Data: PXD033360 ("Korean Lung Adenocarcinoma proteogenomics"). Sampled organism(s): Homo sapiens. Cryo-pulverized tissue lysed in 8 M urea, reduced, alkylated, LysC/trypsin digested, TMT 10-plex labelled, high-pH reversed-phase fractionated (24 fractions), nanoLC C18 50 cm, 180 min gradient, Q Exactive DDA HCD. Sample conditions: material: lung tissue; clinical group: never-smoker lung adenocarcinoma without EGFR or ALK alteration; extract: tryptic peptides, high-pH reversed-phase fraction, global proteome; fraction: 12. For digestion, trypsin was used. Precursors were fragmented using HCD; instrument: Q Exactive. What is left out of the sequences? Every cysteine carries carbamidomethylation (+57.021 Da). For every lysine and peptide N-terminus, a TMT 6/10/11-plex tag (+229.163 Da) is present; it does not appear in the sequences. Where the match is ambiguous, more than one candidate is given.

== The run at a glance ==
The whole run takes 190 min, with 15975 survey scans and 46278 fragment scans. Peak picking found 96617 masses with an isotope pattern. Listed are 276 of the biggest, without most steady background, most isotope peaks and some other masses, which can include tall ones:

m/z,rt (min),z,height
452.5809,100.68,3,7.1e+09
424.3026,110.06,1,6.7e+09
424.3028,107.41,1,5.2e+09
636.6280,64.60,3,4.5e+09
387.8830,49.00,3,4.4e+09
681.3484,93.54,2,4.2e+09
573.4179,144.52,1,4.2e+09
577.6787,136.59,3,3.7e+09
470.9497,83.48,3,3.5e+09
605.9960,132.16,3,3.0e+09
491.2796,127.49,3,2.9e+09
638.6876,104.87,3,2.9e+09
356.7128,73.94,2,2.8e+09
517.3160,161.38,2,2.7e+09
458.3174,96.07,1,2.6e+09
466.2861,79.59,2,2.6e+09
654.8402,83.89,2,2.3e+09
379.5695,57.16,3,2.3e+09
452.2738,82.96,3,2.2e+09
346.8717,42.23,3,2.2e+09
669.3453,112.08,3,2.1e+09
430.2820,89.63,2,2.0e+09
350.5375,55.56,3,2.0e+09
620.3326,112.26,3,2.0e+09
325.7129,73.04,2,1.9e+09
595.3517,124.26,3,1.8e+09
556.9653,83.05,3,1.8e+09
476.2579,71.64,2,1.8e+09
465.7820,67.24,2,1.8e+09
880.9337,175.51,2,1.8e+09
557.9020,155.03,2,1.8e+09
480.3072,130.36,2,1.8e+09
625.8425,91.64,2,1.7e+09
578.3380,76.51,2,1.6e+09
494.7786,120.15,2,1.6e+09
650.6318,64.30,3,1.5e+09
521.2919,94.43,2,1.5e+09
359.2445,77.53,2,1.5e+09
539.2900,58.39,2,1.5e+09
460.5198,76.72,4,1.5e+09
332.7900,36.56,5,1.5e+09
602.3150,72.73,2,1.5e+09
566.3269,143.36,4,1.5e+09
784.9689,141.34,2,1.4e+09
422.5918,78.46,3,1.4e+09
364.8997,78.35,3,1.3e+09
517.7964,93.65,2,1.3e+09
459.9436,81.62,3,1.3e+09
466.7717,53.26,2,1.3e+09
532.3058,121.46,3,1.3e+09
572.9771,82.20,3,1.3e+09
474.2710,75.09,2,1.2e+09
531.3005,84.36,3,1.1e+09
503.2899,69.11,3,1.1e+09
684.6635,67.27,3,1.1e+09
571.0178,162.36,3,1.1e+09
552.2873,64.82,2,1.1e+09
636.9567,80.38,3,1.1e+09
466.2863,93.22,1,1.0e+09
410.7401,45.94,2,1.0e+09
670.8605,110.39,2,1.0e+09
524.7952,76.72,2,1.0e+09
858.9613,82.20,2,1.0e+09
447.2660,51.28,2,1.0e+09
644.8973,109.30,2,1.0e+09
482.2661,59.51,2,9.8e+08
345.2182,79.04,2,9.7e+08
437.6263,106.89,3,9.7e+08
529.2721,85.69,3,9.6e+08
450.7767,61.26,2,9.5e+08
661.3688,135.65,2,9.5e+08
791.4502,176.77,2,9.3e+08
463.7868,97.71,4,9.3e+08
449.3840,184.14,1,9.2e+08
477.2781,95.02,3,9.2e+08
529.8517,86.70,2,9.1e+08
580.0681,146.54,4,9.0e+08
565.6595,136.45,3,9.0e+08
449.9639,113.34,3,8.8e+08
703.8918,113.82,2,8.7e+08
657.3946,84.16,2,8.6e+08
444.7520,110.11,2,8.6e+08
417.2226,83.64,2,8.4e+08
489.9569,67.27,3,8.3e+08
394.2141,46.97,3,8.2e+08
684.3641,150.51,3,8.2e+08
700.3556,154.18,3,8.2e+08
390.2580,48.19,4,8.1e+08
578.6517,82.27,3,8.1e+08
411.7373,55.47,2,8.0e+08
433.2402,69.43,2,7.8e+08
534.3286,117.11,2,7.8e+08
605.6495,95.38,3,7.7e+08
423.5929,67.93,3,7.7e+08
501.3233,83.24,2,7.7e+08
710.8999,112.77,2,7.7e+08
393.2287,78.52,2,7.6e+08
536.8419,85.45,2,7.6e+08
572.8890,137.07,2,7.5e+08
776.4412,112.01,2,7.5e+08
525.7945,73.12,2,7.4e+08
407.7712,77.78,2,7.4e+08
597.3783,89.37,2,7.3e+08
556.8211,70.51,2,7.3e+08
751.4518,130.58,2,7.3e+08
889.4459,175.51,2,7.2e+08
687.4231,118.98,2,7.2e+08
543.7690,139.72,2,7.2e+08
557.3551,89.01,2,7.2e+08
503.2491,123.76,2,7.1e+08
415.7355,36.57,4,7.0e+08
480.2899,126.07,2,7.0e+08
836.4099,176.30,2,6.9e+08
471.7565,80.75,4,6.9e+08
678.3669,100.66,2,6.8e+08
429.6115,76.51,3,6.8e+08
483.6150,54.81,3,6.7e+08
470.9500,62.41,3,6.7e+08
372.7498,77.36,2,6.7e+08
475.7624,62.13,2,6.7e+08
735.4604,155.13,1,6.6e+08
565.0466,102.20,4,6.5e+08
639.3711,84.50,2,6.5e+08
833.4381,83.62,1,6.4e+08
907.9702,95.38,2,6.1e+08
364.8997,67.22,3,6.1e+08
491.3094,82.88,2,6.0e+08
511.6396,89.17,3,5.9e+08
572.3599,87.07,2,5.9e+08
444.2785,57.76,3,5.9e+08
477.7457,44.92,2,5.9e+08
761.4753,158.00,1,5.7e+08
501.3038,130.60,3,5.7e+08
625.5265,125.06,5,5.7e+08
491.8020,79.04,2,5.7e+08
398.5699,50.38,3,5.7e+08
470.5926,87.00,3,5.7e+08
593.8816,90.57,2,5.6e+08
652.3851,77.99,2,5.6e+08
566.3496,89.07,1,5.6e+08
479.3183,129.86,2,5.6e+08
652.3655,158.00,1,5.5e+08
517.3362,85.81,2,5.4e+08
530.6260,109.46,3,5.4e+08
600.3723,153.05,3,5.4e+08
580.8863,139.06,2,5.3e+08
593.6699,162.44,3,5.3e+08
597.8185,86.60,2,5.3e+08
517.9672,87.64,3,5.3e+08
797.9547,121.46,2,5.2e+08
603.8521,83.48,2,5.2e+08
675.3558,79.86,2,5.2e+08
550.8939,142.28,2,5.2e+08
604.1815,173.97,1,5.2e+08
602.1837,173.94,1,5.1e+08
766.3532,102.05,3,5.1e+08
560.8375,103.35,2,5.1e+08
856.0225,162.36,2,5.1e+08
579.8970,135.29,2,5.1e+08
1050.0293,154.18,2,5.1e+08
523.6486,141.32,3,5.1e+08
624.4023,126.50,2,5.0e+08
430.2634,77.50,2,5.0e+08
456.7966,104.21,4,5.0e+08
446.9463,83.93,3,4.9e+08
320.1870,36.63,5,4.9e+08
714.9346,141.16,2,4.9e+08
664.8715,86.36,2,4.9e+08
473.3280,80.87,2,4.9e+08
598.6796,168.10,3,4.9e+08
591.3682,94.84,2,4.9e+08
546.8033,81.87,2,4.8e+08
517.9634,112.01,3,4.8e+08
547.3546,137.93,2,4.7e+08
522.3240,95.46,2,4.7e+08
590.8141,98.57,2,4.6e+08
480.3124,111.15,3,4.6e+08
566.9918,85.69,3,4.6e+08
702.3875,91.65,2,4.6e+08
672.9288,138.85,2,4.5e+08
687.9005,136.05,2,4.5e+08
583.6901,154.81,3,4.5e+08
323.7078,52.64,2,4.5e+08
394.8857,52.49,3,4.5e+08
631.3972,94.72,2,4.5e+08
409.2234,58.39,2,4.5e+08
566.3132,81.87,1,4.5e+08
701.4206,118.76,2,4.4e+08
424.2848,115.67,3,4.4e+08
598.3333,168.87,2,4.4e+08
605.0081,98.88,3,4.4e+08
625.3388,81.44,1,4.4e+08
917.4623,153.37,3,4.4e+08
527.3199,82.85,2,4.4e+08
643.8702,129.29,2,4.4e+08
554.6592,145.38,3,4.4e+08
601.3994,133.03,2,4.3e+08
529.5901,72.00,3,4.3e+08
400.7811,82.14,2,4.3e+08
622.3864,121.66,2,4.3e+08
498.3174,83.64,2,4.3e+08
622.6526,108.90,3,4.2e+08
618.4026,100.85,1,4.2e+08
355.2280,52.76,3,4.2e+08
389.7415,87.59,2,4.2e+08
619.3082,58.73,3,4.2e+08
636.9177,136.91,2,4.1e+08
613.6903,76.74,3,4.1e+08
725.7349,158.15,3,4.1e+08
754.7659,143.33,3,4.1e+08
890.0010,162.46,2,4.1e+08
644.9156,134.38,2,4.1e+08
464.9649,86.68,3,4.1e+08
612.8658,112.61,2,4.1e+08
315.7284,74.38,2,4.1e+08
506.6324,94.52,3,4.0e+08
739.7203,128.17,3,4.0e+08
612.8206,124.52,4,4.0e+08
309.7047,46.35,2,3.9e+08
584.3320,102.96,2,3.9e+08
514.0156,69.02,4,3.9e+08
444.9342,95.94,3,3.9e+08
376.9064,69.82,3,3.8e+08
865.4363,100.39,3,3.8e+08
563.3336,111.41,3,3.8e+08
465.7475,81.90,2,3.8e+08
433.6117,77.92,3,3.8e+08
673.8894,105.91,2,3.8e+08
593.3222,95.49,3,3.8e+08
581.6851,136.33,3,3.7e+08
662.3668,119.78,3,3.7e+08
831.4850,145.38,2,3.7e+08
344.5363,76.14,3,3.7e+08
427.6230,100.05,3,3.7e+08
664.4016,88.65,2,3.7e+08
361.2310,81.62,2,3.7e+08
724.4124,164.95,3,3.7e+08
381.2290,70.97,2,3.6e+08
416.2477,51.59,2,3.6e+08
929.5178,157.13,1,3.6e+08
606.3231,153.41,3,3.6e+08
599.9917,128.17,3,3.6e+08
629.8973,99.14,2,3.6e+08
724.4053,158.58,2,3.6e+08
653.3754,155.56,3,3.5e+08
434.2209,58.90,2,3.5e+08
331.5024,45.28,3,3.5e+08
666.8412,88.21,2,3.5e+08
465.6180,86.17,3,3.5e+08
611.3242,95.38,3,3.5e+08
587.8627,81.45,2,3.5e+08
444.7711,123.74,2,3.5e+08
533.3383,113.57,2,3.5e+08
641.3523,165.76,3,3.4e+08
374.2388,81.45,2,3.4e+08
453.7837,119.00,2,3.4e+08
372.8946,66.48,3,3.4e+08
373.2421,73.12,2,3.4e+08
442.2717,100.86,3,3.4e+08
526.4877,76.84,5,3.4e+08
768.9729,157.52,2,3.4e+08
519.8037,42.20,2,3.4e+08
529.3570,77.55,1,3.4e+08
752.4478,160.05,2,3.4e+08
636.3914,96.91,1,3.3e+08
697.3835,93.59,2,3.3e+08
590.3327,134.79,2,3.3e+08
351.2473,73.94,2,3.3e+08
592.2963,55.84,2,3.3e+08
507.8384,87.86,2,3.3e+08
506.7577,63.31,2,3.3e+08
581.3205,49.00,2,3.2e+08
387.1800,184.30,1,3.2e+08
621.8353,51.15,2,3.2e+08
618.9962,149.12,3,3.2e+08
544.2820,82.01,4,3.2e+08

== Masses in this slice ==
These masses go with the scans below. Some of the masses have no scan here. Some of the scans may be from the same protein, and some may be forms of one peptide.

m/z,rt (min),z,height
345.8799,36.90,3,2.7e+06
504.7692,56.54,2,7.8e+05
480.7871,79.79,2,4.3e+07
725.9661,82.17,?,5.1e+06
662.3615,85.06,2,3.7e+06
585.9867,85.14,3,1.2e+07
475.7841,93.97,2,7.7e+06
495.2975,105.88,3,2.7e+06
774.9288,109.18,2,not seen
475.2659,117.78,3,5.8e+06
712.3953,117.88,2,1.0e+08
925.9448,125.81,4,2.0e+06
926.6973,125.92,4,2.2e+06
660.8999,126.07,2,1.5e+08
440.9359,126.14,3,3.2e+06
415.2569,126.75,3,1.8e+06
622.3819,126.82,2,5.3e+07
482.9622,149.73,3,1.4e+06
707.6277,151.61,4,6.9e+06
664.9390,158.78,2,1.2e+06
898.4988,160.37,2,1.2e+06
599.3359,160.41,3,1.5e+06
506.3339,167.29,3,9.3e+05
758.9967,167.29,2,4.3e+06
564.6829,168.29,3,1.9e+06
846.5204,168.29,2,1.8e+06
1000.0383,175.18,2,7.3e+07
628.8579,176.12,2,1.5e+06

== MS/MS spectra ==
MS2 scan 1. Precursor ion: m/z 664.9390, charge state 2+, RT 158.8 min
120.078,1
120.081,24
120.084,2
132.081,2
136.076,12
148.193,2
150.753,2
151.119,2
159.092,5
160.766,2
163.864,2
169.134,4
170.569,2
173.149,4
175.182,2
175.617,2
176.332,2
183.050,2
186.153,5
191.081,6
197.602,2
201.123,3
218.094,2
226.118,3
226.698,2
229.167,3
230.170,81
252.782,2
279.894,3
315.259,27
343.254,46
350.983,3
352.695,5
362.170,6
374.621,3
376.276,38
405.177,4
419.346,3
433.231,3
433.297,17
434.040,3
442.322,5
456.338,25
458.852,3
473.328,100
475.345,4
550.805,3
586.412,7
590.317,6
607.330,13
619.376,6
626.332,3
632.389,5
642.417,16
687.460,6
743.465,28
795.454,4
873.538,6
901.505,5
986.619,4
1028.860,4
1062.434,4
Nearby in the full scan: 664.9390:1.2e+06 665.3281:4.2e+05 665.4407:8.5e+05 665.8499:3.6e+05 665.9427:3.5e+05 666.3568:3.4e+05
Putative peptide: LLWTIPK [0.99]
Protein: Rho GTPase-activating protein 18 (ARHGAP18, Q8N392)
What each peak is: 159.092 Imm-W, 230.170 cleaved tag, 315.259 a1, 343.254 b1, 376.276 y1, 456.338 b2, 473.328 y2, 586.412 y3, 642.417 b3, 687.460 y4, 743.465 b4, 873.538 y5, 986.619 y6

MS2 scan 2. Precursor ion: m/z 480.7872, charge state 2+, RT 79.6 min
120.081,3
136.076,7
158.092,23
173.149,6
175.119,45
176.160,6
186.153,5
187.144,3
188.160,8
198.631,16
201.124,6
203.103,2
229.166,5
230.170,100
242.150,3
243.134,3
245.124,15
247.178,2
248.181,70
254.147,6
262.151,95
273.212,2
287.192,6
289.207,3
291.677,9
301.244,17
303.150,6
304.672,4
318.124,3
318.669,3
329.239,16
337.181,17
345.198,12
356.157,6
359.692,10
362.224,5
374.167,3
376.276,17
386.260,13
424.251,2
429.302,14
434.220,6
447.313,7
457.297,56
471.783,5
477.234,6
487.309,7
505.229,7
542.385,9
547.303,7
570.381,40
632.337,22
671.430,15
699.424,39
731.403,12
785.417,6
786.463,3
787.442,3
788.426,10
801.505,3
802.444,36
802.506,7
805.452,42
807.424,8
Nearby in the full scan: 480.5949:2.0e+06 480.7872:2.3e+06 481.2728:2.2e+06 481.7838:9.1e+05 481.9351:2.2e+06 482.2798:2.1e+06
Putative peptide: VGALESR [0.98]
Protein: Leukotriene A-4 hydrolase (LTA4H, P09960)
What each peak is: 158.092 y1-NH3, 175.119 y1, 230.170 cleaved tag, 242.150 internal GAL, 243.134 internal LE, 245.124 y2-NH3, 262.151 y2, 301.244 a1, 329.239 b1, 374.167 y3-NH3, 386.260 b2, 429.302 a3, 457.297 b3, 471.783 p-H2O^2, 542.385 a4, 570.381 b4, 632.337 y6, 671.430 a5, 699.424 b5, 786.463 b6

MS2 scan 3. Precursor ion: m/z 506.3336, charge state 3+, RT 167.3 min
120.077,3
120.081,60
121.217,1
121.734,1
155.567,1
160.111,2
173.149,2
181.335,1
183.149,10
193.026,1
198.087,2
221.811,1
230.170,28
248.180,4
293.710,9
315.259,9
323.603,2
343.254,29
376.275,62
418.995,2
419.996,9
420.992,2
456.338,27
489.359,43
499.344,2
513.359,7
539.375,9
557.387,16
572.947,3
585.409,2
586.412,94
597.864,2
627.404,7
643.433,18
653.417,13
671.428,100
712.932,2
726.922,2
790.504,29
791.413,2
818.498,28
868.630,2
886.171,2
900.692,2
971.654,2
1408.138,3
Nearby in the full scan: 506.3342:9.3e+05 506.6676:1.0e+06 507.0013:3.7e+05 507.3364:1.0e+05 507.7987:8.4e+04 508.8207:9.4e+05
Putative peptide: LLTNFLPLK [0.99]
Protein: GTP-binding protein 10 (GTPBP10, A4D1E9)
What each peak is: 120.081 Imm-F, 230.170 cleaved tag, 293.710 y3^2, 315.259 a1, 343.254 b1, 376.275 y1, 456.338 b2, 489.359 y2, 539.375 b3-H2O, 557.387 b3, 586.412 y3, 643.433 a4, 653.417 b4-H2O, 671.428 b4, 790.504 a5, 818.498 b5

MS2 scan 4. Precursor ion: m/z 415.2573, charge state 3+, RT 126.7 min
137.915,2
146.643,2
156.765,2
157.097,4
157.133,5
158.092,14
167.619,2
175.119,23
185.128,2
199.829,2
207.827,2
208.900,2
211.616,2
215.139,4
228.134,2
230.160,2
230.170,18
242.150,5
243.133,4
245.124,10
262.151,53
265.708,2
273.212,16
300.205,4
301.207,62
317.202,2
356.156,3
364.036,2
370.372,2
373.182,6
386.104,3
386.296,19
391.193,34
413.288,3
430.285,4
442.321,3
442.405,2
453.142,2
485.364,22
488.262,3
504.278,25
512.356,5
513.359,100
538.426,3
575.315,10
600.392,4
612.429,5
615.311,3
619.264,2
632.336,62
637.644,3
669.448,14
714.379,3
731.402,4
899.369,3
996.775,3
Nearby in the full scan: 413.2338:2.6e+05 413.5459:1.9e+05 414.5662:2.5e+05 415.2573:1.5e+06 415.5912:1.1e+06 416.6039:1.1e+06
Against scan 2, this peptide measures about 283.19 Da heavier. Shared peaks include that scan's y1, y2 and y6. Moved by the same mass: that scan's b1 to 612.429 (b4 here), b2 to 669.448 (b5 here).
Putative peptide: ALVVGALESR [0.99]
Protein: Leukotriene A-4 hydrolase (LTA4H, P09960)
What each peak is: 157.097 internal VG, 157.133 internal AL-CO, 158.092 y1-NH3, 175.119 y1, 185.128 internal AL, 215.139 internal LE-CO, 228.134 internal VGA, 230.170 cleaved tag, 242.150 internal GAL, 243.133 internal LE, 245.124 y2-NH3, 262.151 y2, 273.212 a1, 301.207 b1, 373.182 y3-H2O, 386.296 a2, 391.193 y3, 485.364 a3, 504.278 y4, 513.359 b3, 575.315 y5, 612.429 b4, 615.311 y6-NH3, 632.336 y6, 669.448 b5, 714.379 y7-NH3, 731.402 y7

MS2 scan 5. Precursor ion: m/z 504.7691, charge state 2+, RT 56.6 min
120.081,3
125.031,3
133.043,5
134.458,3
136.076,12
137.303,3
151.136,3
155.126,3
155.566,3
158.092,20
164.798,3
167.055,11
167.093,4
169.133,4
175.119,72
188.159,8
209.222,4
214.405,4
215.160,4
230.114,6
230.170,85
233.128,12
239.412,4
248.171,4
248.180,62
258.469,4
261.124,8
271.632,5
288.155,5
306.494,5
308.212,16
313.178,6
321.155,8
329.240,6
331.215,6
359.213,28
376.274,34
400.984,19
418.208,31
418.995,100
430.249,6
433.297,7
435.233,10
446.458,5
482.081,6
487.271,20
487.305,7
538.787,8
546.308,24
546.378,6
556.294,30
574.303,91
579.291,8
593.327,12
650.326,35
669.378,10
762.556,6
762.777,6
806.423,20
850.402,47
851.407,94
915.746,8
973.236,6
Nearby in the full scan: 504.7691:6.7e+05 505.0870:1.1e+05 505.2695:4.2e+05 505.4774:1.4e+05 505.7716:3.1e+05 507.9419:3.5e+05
Putative peptide: EAGSPYR [0.90]
Protein: Cadherin-17 (CDH17, Q12864)
What each peak is: 136.076 Imm-Y, 158.092 y1-NH3, 175.119 y1, 230.170 cleaved tag, 321.155 y2-NH3, 331.215 a1, 359.213 b1, 418.208 y3-NH3, 430.249 b2, 435.233 y3, 487.271 b3, 546.308 a4, 556.294 b4-H2O, 574.303 b4, 579.291 y5, 650.326 y6

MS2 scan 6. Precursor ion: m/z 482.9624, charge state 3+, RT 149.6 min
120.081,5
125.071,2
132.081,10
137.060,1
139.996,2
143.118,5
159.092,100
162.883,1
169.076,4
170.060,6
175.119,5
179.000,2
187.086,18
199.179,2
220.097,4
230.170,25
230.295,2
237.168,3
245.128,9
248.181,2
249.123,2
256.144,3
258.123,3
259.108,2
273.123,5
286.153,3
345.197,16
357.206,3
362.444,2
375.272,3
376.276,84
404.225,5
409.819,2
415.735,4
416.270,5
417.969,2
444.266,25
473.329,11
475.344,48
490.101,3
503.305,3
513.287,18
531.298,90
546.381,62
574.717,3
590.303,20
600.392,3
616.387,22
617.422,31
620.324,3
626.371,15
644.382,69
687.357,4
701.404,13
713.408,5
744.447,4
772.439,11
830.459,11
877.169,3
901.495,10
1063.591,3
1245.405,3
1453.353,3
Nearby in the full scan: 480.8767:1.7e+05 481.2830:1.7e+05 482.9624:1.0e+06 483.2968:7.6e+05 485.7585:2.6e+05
Putative peptide: DVSLWAAVK [0.99]
Protein: C1GALT1-specific chaperone 1 (C1GALT1C1, Q96EU7)
What each peak is: 159.092 Imm-W, 230.170 cleaved tag, 258.123 internal WA, 345.197 b1, 376.276 y1, 416.270 a2, 444.266 b2, 475.344 y2, 503.305 a3, 513.287 b3-H2O, 531.298 b3, 546.381 y3, 600.392 y4-NH3, 616.387 a4, 617.422 y4, 626.371 b4-H2O, 644.382 b4, 830.459 b5, 901.495 b6

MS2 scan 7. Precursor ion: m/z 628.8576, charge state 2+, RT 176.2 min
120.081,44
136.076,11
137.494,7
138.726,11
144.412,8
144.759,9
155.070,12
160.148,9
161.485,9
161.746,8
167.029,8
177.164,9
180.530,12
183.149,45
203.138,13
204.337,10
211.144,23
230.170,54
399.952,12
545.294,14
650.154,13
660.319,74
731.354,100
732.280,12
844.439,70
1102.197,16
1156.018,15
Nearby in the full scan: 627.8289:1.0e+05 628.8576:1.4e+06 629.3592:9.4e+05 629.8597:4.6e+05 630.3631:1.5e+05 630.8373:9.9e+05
Putative peptide: WEDAIPLAL [0.99]
Protein: Leukotriene A-4 hydrolase (LTA4H, P09960)
What each peak is: 183.149 internal IP-CO, 203.138 y2, 211.144 internal IP, 230.170 cleaved tag, 545.294 b2, 660.319 b3, 731.354 b4, 844.439 b5

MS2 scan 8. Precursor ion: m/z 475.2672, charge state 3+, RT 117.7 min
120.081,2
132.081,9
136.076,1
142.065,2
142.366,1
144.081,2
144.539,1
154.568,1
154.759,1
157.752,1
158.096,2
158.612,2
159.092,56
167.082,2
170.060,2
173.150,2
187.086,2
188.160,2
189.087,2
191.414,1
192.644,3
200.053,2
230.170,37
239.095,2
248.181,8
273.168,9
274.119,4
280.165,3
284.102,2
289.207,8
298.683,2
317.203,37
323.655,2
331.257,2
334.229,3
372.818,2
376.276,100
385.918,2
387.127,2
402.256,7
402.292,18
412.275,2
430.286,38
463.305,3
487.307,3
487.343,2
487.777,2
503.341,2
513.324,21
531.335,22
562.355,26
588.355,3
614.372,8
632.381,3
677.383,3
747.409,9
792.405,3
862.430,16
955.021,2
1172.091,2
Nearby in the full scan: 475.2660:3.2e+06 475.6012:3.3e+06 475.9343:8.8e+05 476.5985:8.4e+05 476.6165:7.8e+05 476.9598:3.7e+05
Putative peptide: SITTDDWK [0.99]
Protein: Leukotriene A-4 hydrolase (LTA4H, P09960)
What each peak is: 159.092 Imm-W, 230.170 cleaved tag, 273.168 y2-NH3^2, 289.207 a1, 317.203 b1, 376.276 y1, 402.292 a2, 412.275 b2-H2O, 430.286 b2, 503.341 a3, 513.324 b3-H2O, 531.335 b3, 562.355 y2, 614.372 b4-H2O, 632.381 b4, 677.383 y3, 747.409 b5, 792.405 y4, 862.430 b6

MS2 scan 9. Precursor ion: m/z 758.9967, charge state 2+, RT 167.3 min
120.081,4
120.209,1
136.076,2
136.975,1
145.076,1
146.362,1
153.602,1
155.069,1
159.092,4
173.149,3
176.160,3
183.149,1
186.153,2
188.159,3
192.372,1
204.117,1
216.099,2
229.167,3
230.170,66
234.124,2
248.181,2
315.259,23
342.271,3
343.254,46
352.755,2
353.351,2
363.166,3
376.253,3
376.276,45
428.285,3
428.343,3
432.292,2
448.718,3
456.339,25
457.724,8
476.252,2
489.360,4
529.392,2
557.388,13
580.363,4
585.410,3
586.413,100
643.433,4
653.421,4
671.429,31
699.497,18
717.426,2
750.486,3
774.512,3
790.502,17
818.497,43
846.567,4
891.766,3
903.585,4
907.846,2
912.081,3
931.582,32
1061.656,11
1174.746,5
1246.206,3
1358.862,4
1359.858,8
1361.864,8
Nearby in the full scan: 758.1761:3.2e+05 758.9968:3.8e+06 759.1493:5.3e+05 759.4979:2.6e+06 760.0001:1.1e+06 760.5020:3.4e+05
The same neutral mass as scan 3, at another charge and at about the same time. Recurring here: that scan's b1, b2, b3, b4, b5, y1, y2 and y3.
Putative peptide: LLTNFLPLK [0.99]
Protein: GTP-binding protein 10 (GTPBP10, A4D1E9)
What each peak is: 120.081 Imm-F, 216.099 internal TN, 230.170 cleaved tag, 315.259 a1, 343.254 b1, 363.166 internal TNF, 376.276 y1, 428.343 a2, 456.339 b2, 476.252 internal LTNF, 489.360 y2, 529.392 a3, 557.388 b3, 586.413 y3, 643.433 a4, 653.421 b4-H2O, 671.429 b4, 699.497 y4, 750.486 p-NH3^2, 790.502 a5, 818.497 b5, 846.567 y5, 903.585 a6, 931.582 b6, 1061.656 y7, 1174.746 y8

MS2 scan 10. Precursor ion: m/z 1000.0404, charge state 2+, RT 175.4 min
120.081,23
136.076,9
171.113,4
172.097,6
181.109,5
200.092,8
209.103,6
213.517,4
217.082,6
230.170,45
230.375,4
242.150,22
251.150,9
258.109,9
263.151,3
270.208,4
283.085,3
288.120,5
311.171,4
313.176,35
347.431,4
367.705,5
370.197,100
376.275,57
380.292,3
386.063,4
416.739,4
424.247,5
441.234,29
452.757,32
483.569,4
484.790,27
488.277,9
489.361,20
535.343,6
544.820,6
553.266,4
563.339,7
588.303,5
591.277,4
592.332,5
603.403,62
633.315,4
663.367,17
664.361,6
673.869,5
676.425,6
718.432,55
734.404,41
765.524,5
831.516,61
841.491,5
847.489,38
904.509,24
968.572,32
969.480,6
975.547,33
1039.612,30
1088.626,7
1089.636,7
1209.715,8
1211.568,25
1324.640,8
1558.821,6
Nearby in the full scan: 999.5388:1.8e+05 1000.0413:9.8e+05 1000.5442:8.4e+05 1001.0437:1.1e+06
Putative peptide: no confident match

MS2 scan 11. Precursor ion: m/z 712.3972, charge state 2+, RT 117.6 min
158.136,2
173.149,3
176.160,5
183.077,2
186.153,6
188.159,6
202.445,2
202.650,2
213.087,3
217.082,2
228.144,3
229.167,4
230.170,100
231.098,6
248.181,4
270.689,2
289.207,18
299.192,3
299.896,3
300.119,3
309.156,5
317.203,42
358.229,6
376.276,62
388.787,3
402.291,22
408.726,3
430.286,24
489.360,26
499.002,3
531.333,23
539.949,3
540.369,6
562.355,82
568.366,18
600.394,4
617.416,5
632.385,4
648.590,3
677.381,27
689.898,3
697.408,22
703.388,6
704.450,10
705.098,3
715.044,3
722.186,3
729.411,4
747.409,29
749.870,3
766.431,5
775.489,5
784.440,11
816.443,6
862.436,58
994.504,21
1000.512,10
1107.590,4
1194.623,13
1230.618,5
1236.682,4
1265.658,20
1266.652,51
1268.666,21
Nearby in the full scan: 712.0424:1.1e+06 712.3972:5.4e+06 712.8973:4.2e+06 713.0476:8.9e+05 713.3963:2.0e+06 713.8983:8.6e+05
Same neutral mass as scan 8, in a different charge state and at about the same time. Shared peaks include that scan's b2, b3, b4, b5, b6, y1, y2 and y3.
Putative peptide: SITTDDWK [0.99]
Protein: Leukotriene A-4 hydrolase (LTA4H, P09960)
What each peak is: 217.082 internal TD, 230.170 cleaved tag, 289.207 a1, 317.203 b1, 376.276 y1, 402.291 a2, 430.286 b2, 531.333 b3, 562.355 y2, 632.385 b4, 677.381 y3, 703.388 p-H2O^2, 747.409 b5, 862.436 b6, 994.504 y6, 1107.590 y7

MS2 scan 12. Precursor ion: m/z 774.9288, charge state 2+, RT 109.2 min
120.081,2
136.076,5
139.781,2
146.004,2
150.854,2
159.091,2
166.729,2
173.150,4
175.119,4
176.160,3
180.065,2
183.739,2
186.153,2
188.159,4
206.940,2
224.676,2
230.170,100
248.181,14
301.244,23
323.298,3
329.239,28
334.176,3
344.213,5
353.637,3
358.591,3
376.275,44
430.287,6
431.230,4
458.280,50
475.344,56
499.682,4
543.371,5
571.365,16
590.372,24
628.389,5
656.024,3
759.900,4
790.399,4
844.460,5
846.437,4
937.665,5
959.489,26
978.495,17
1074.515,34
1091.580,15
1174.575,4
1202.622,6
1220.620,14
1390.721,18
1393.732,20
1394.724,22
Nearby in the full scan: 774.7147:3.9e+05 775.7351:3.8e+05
Putative peptide: VELGSEDDVK [0.99]
Protein: Heterogeneous nuclear ribonucleoprotein F (HNRNPF, P52597)
What each peak is: 230.170 cleaved tag, 301.244 a1, 329.239 b1, 376.275 y1, 430.287 a2, 458.280 b2, 475.344 y2, 543.371 a3, 571.365 b3, 590.372 y3, 628.389 b4, 844.460 b6, 959.489 b7, 978.495 y7, 1074.515 b8, 1091.580 y8, 1220.620 y9

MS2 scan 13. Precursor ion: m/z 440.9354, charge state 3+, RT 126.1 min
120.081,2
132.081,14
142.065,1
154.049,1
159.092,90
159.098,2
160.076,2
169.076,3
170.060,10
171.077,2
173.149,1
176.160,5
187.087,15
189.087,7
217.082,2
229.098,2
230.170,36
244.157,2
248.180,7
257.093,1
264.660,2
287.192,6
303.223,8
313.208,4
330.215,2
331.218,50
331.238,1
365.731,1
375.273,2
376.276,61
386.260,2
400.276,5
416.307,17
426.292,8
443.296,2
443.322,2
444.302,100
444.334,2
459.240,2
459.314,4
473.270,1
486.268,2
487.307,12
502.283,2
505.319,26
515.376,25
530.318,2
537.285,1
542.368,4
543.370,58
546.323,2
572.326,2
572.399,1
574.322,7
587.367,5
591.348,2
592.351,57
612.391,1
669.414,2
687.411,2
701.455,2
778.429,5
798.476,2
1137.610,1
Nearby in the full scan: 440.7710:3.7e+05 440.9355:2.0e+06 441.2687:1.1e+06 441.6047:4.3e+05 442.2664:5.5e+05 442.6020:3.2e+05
Putative peptide: TLVWSEK [0.99]
Protein: Leukotriene A-4 hydrolase (LTA4H, P09960)
What each peak is: 159.092 Imm-W, 189.087 internal SE-CO, 217.082 internal SE, 230.170 cleaved tag, 244.157 y2-H2O^2, 303.223 a1, 331.218 b1, 376.276 y1, 416.307 a2, 426.292 b2-H2O, 444.302 b2, 486.268 internal LVWS, 487.307 y2-H2O, 505.319 y2, 515.376 a3, 543.370 b3, 592.351 y3, 778.429 y4, 798.476 b5-H2O

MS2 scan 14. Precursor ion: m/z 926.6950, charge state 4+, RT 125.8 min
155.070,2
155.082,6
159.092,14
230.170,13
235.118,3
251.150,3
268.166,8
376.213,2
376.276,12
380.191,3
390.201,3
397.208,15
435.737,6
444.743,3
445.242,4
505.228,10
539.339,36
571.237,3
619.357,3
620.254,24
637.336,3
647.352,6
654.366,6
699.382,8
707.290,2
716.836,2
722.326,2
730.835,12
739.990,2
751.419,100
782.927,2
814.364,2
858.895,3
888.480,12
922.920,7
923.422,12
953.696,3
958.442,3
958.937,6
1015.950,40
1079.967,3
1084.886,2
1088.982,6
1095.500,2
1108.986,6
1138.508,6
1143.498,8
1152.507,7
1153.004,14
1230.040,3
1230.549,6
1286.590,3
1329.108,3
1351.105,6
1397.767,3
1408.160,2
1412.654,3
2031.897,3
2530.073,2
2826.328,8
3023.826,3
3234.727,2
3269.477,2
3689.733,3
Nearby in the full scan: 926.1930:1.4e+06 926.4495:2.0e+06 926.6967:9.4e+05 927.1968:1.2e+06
Putative peptide: CDDSPRTPSNTPSAEADWSPGLELHPDYK isolated at M+3 [0.98]
Protein: Deoxynucleoside triphosphate triphosphohydrolase SAMHD1 (SAMHD1, Q9Y3Z3)
What each peak is: 155.082 internal PG, 159.092 Imm-W, 230.170 cleaved tag, 235.118 internal HP, 251.150 internal LH, 268.166 internal PGL, 376.213 y4^2, 376.276 y1, 380.191 internal ELH, 390.201 b1, 397.208 internal PGLE, 435.737 y5-H2O^2, 444.743 y5^2, 445.242 y5^2 13C, 505.228 b2, 539.339 y2, 571.237 internal PSAEAD, 620.254 b3, 637.336 y3-NH3, 647.352 internal PGLELH, 654.366 y3, 699.382 y10^2, 707.290 b4, 722.326 b11-NH3^2, 730.835 b11^2, 751.419 y4, 814.364 b13-NH3^2, 888.480 y5, 922.920 b15^2, 923.422 b15^2 13C, 958.442 b16^2, 958.937 b16^2 13C, 1015.950 b17^2, 1108.986 b18^2, 1143.498 b19-H2O^2, 1152.507 b19^2, 1153.004 b19^2 13C, 1397.767 y10

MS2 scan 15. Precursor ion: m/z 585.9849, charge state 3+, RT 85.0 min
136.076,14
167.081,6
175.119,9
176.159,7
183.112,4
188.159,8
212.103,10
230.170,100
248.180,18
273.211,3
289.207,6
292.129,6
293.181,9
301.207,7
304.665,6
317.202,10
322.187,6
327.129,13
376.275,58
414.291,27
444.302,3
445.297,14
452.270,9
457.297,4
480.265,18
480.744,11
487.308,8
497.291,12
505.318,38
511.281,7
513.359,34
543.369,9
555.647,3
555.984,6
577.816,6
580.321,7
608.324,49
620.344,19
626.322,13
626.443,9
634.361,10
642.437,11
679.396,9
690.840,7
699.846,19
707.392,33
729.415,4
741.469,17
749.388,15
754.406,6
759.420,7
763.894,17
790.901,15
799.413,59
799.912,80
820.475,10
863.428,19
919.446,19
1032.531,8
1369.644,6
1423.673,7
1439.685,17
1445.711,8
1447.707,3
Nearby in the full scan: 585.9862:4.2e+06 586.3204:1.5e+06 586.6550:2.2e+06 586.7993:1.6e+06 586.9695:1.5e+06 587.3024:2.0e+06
Putative peptide: SYQVICRDEK [0.99]
Protein: Tissue-type plasminogen activator (PLAT, P00750)
What each peak is: 136.076 Imm-Y, 230.170 cleaved tag, 289.207 a1, 317.202 b1, 376.275 y1, 452.270 a2, 480.265 b2, 487.308 y2-H2O, 505.318 y2, 608.324 b3, 620.344 y3, 626.322 b8^2, 679.396 a4, 690.840 b9^2, 707.392 b4, 759.420 y4-NH3, 820.475 b5, 919.446 y5-NH3, 1032.531 y6-NH3

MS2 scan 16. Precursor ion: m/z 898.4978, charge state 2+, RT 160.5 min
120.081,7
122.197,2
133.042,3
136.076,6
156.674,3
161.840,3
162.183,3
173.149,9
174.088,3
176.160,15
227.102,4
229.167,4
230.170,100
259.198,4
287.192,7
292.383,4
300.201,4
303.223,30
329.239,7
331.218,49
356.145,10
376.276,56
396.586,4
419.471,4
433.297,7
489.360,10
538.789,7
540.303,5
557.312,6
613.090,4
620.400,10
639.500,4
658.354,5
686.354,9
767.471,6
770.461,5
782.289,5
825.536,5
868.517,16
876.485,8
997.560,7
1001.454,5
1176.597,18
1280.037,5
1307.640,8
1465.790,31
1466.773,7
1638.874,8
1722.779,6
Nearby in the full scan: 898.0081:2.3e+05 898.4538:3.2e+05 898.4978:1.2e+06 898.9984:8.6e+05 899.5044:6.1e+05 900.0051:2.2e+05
Putative peptide: TPEELETFMLK [0.99]
Protein: Proton-coupled zinc antiporter SLC30A9, mitochondrial (SLC30A9, Q6PML9)
What each peak is: 120.081 Imm-F, 227.102 internal PE, 230.170 cleaved tag, 303.223 a1, 331.218 b1, 356.145 internal PEE, 376.276 y1, 489.360 y2, 557.312 b3, 620.400 y3, 686.354 b4, 767.471 y4, 868.517 y5, 997.560 y6, 1176.597 b8, 1307.640 b9, 1465.790 y10

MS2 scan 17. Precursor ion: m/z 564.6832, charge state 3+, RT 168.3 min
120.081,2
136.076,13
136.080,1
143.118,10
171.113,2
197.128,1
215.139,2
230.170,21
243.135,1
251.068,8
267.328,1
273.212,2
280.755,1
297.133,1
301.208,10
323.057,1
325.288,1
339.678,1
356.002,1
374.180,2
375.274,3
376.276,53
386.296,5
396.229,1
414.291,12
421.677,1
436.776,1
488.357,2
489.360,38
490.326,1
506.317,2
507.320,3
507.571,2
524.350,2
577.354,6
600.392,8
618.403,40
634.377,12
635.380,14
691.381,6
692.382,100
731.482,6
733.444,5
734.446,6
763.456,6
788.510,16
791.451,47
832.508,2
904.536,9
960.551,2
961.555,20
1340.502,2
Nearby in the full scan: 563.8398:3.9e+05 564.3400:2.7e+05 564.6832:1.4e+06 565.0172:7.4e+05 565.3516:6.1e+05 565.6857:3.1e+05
Putative peptide: ALYDVLGIELK [0.99]
Protein: Rho GTPase-activating protein 18 (ARHGAP18, Q8N392)
What each peak is: 136.076 Imm-Y, 143.118 internal LG-CO, 171.113 internal LG, 215.139 internal IE-CO, 230.170 cleaved tag, 243.135 internal IE, 273.212 a1, 301.208 b1, 376.276 y1, 386.296 a2, 414.291 b2, 489.360 y2, 577.354 b3, 600.392 y3-H2O, 618.403 y3, 692.382 b4, 731.482 y4, 763.456 a5, 788.510 y5, 791.451 b5, 904.536 b6, 961.555 b7

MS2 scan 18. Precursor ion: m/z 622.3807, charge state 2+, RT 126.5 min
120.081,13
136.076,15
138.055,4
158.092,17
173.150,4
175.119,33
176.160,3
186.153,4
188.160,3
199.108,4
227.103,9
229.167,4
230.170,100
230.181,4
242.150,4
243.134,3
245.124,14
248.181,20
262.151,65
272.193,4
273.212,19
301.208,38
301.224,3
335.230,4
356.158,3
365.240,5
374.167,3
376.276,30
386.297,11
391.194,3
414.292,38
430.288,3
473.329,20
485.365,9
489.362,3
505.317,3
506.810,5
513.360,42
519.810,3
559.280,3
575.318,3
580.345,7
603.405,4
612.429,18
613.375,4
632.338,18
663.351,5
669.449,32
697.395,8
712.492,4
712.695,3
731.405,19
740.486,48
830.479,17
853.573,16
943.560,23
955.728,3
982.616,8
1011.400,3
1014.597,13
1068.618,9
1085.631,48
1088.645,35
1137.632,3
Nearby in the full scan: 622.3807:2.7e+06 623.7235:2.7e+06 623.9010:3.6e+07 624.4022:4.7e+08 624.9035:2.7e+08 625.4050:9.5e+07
The same neutral mass as scan 4, at another charge and at about the same time. Recurring here: scan 4's b4, b5, y1, y2, y3, y5, y6 and y7.
Putative peptide: ALVVGALESR [0.99]
Protein: Leukotriene A-4 hydrolase (LTA4H, P09960)
What each peak is: 158.092 y1-NH3, 175.119 y1, 230.170 cleaved tag, 242.150 internal GAL, 243.134 internal LE, 245.124 y2-NH3, 262.151 y2, 273.212 a1, 301.208 b1, 374.167 y3-NH3, 386.297 a2, 391.194 y3, 414.292 b2, 485.365 a3, 513.360 b3, 575.318 y5, 612.429 b4, 613.375 p-H2O^2, 632.338 y6, 669.449 b5, 712.492 a6, 731.405 y7, 740.486 b6, 830.479 y8, 853.573 b7, 943.560 y9, 982.616 b8

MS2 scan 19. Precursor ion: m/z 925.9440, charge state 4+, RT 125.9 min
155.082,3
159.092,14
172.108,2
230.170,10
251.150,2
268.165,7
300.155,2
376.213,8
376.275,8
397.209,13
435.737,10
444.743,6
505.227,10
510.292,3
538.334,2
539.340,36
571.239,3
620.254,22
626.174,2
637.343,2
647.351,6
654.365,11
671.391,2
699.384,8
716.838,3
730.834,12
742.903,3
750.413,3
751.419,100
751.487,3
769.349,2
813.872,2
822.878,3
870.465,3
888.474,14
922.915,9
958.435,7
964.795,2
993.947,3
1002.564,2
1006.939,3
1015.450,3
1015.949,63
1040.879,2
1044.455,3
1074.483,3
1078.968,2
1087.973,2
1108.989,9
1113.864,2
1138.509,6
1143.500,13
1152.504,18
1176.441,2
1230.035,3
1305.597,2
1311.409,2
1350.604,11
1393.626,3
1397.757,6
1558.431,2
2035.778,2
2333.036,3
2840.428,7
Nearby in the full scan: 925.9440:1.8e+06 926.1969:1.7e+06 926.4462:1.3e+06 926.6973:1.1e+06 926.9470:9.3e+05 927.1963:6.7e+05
Putative peptide: CDDSPRTPSNTPSAEADWSPGLELHPDYK [0.99]
Protein: Deoxynucleoside triphosphate triphosphohydrolase SAMHD1 (SAMHD1, Q9Y3Z3)
What each peak is: 155.082 internal PG, 159.092 Imm-W, 230.170 cleaved tag, 251.150 internal LH, 268.165 internal PGL, 300.155 internal GLE, 376.213 y4^2, 376.275 y1, 397.209 internal PGLE, 435.737 y5-H2O^2, 444.743 y5^2, 505.227 b2, 510.292 internal PGLEL, 539.340 y2, 571.239 internal PSAEAD, 620.254 b3, 637.343 y3-NH3, 647.351 internal PGLELH, 654.365 y3, 699.384 y10^2, 730.834 b11^2, 742.903 y11^2, 751.419 y4, 813.872 b13-H2O^2, 822.878 b13^2, 870.465 y5-H2O, 888.474 y5, 922.915 b15^2, 958.435 b16^2, 1006.939 b17-H2O^2, 1015.949 b17^2, 1044.455 b7-NH3, 1108.989 b18^2, 1143.500 b19-H2O^2, 1152.504 b19^2, 1350.604 b23^2, 1397.757 y10

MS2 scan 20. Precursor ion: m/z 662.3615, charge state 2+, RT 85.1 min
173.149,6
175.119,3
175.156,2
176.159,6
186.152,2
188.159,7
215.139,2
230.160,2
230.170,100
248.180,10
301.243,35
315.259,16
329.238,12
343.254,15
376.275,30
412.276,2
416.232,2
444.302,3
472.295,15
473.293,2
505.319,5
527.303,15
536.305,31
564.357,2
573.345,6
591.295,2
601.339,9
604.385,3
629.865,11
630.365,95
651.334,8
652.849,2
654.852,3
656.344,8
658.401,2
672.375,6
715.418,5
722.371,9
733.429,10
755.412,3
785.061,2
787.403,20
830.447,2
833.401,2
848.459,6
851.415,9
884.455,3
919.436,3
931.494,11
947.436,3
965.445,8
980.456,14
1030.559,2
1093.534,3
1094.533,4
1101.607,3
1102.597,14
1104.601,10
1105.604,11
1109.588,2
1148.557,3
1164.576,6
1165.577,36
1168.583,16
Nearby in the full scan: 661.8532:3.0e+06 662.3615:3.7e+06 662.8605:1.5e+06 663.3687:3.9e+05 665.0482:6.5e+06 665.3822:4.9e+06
Putative peptide: IEEADCK isolated at M+1 [0.90]
Protein: Complement component C6 (C6, P13671)
What each peak is: 230.170 cleaved tag, 315.259 a1, 343.254 b1, 376.275 y1, 444.302 a2, 472.295 b2, 536.305 y2, 573.345 a3, 601.339 b3, 651.334 y3, 652.849 p-H2O^2, 672.375 b4, 722.371 y4, 787.403 b5, 833.401 y5-H2O, 851.415 y5, 919.436 a6, 947.436 b6, 980.456 y6

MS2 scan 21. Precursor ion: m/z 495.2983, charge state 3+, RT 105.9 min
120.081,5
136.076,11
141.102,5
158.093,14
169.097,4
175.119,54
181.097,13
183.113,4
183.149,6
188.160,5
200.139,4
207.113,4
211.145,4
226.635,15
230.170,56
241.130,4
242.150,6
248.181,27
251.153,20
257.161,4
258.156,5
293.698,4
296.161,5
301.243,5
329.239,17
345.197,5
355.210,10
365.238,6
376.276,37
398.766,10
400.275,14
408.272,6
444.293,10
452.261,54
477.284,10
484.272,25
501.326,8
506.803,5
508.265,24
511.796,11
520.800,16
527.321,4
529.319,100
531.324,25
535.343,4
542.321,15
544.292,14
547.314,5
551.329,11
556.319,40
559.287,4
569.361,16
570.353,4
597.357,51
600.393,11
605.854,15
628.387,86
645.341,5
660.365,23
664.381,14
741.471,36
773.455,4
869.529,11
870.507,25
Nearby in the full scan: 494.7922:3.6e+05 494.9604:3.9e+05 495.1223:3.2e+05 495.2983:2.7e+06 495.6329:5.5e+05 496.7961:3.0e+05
Putative peptide: DRLPLESAVVR [0.99]
Protein: DNA excision repair protein ERCC-5 (ERCC5, P28715)
What each peak is: 158.093 y1-NH3, 175.119 y1, 230.170 cleaved tag, 242.150 b2-H2O^2, 251.153 b2^2, 257.161 y2-NH3, 345.197 b1, 444.293 y4, 477.284 b6^2, 484.272 b2-NH3, 511.796 b7-H2O^2, 520.800 b7^2, 531.324 y5, 547.314 b8-H2O^2, 556.319 b8^2, 570.353 y10^2, 597.357 b3-NH3, 605.854 b9^2, 660.365 y6, 773.455 y7, 870.507 y8

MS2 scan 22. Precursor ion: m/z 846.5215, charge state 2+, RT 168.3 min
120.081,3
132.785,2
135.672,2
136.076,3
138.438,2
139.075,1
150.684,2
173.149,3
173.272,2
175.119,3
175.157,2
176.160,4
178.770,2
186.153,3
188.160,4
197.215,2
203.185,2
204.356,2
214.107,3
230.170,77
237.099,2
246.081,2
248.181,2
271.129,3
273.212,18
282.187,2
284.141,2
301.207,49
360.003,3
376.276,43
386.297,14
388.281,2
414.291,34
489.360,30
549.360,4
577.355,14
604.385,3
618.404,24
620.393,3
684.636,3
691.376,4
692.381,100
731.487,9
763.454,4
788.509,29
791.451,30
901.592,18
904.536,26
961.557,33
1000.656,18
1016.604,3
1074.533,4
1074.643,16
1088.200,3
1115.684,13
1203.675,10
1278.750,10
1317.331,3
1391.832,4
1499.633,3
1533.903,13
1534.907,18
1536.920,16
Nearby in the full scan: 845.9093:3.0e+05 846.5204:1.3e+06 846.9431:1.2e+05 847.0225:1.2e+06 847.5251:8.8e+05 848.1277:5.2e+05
The same neutral mass as scan 17, in a different charge state and at about the same time. Recurring here: that scan's b5, b6, b7, y1, y2, y3, y4 and y5.
Putative peptide: ALYDVLGIELK [0.99]
Protein: Rho GTPase-activating protein 18 (ARHGAP18, Q8N392)
What each peak is: 136.076 Imm-Y, 230.170 cleaved tag, 273.212 a1, 301.207 b1, 376.276 y1, 386.297 a2, 414.291 b2, 489.360 y2, 549.360 a3, 577.355 b3, 618.404 y3, 692.381 b4, 731.487 y4, 763.454 a5, 788.509 y5, 791.451 b5, 901.592 y6, 904.536 b6, 961.557 b7, 1000.656 y7, 1074.643 b8, 1115.684 y8, 1203.675 b9, 1278.750 y9, 1391.832 y10

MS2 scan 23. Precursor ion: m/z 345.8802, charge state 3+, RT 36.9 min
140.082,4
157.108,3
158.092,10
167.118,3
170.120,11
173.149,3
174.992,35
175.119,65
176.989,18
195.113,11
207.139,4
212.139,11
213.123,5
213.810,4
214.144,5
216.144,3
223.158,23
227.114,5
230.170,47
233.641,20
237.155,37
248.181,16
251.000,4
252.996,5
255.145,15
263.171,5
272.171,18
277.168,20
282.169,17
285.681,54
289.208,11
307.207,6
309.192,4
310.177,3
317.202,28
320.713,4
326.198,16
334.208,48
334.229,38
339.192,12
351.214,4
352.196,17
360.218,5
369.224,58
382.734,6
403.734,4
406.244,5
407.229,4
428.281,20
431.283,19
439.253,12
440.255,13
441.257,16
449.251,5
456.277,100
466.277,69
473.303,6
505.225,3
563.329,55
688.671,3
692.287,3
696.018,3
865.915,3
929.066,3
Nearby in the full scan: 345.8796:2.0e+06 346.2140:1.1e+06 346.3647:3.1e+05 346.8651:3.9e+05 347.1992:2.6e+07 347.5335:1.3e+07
Putative peptide: SRPPPPR [0.70]; else SPRPPPR [0.05]
What each peak is (best match): 157.108 y1-H2O, 158.092 y1-NH3, 167.118 internal PP-CO, 175.119 y1, 195.113 internal PP, 230.170 cleaved tag, 233.641 y4^2, 237.155 b2^2, 255.145 y2-NH3, 272.171 y2, 277.168 b3-NH3^2, 282.169 y5^2, 285.681 b3^2, 289.208 a1, 317.202 b1, 334.208 b4^2, 351.214 y3-H2O, 352.196 y3-NH3, 360.218 y6^2, 369.224 y3, 382.734 b5^2, 449.251 y4-NH3, 456.277 b2-NH3, 466.277 y4, 473.303 b2, 563.329 y5

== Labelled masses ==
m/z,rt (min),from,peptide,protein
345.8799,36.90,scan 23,SRPPPPR (uncertain),-
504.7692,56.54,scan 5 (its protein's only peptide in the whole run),EAGSPYR,CDH17 (rests on one peptide)
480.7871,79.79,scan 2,VGALESR,LTA4H
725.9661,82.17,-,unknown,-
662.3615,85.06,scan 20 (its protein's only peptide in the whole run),IEEADCK isolated at M+1,C6 (rests on one peptide)
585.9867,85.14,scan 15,SYQVICRDEK,PLAT
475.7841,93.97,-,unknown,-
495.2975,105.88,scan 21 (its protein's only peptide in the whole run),DRLPLESAVVR,ERCC5 (rests on one peptide)
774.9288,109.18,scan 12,VELGSEDDVK,HNRNPF
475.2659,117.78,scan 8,SITTDDWK,LTA4H
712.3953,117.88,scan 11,SITTDDWK,LTA4H
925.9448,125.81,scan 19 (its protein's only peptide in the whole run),CDDSPRTPSNTPSAEADWSPGLELHPDYK,SAMHD1 (rests on one peptide)
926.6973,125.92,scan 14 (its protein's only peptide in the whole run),CDDSPRTPSNTPSAEADWSPGLELHPDYK isolated at M+3,SAMHD1 (rests on one peptide)
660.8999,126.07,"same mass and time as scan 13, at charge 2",TLVWSEK,LTA4H
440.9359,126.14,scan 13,TLVWSEK,LTA4H
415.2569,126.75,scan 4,ALVVGALESR,LTA4H
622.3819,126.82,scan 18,ALVVGALESR,LTA4H
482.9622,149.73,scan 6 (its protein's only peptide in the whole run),DVSLWAAVK,C1GALT1C1 (rests on one peptide)
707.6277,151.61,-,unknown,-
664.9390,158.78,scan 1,LLWTIPK,ARHGAP18
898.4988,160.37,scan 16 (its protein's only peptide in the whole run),TPEELETFMLK,SLC30A9 (rests on one peptide)
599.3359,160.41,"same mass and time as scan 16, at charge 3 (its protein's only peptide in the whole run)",TPEELETFMLK,SLC30A9 (rests on one peptide)
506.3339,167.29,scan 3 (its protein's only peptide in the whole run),LLTNFLPLK,GTPBP10 (rests on one peptide)
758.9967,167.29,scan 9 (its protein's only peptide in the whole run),LLTNFLPLK,GTPBP10 (rests on one peptide)
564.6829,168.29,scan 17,ALYDVLGIELK,ARHGAP18
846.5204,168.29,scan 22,ALYDVLGIELK,ARHGAP18
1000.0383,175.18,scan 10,unknown,-
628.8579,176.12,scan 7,WEDAIPLAL,LTA4H

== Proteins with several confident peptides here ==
- Scans 1, 17 and 22: 2 peptides of Rho GTPase-activating protein 18 (ARHGAP18, Q8N392). These scans cover residues 297-307 and 521-527 of its 663 residues.
- Scans 2, 4, 7, 8, 11, 13 and 18: 5 peptides of Leukotriene A-4 hydrolase (LTA4H, P09960). These scans cover residues 204-213, 219-225, 419-426 and 548-556 of its 611 residues.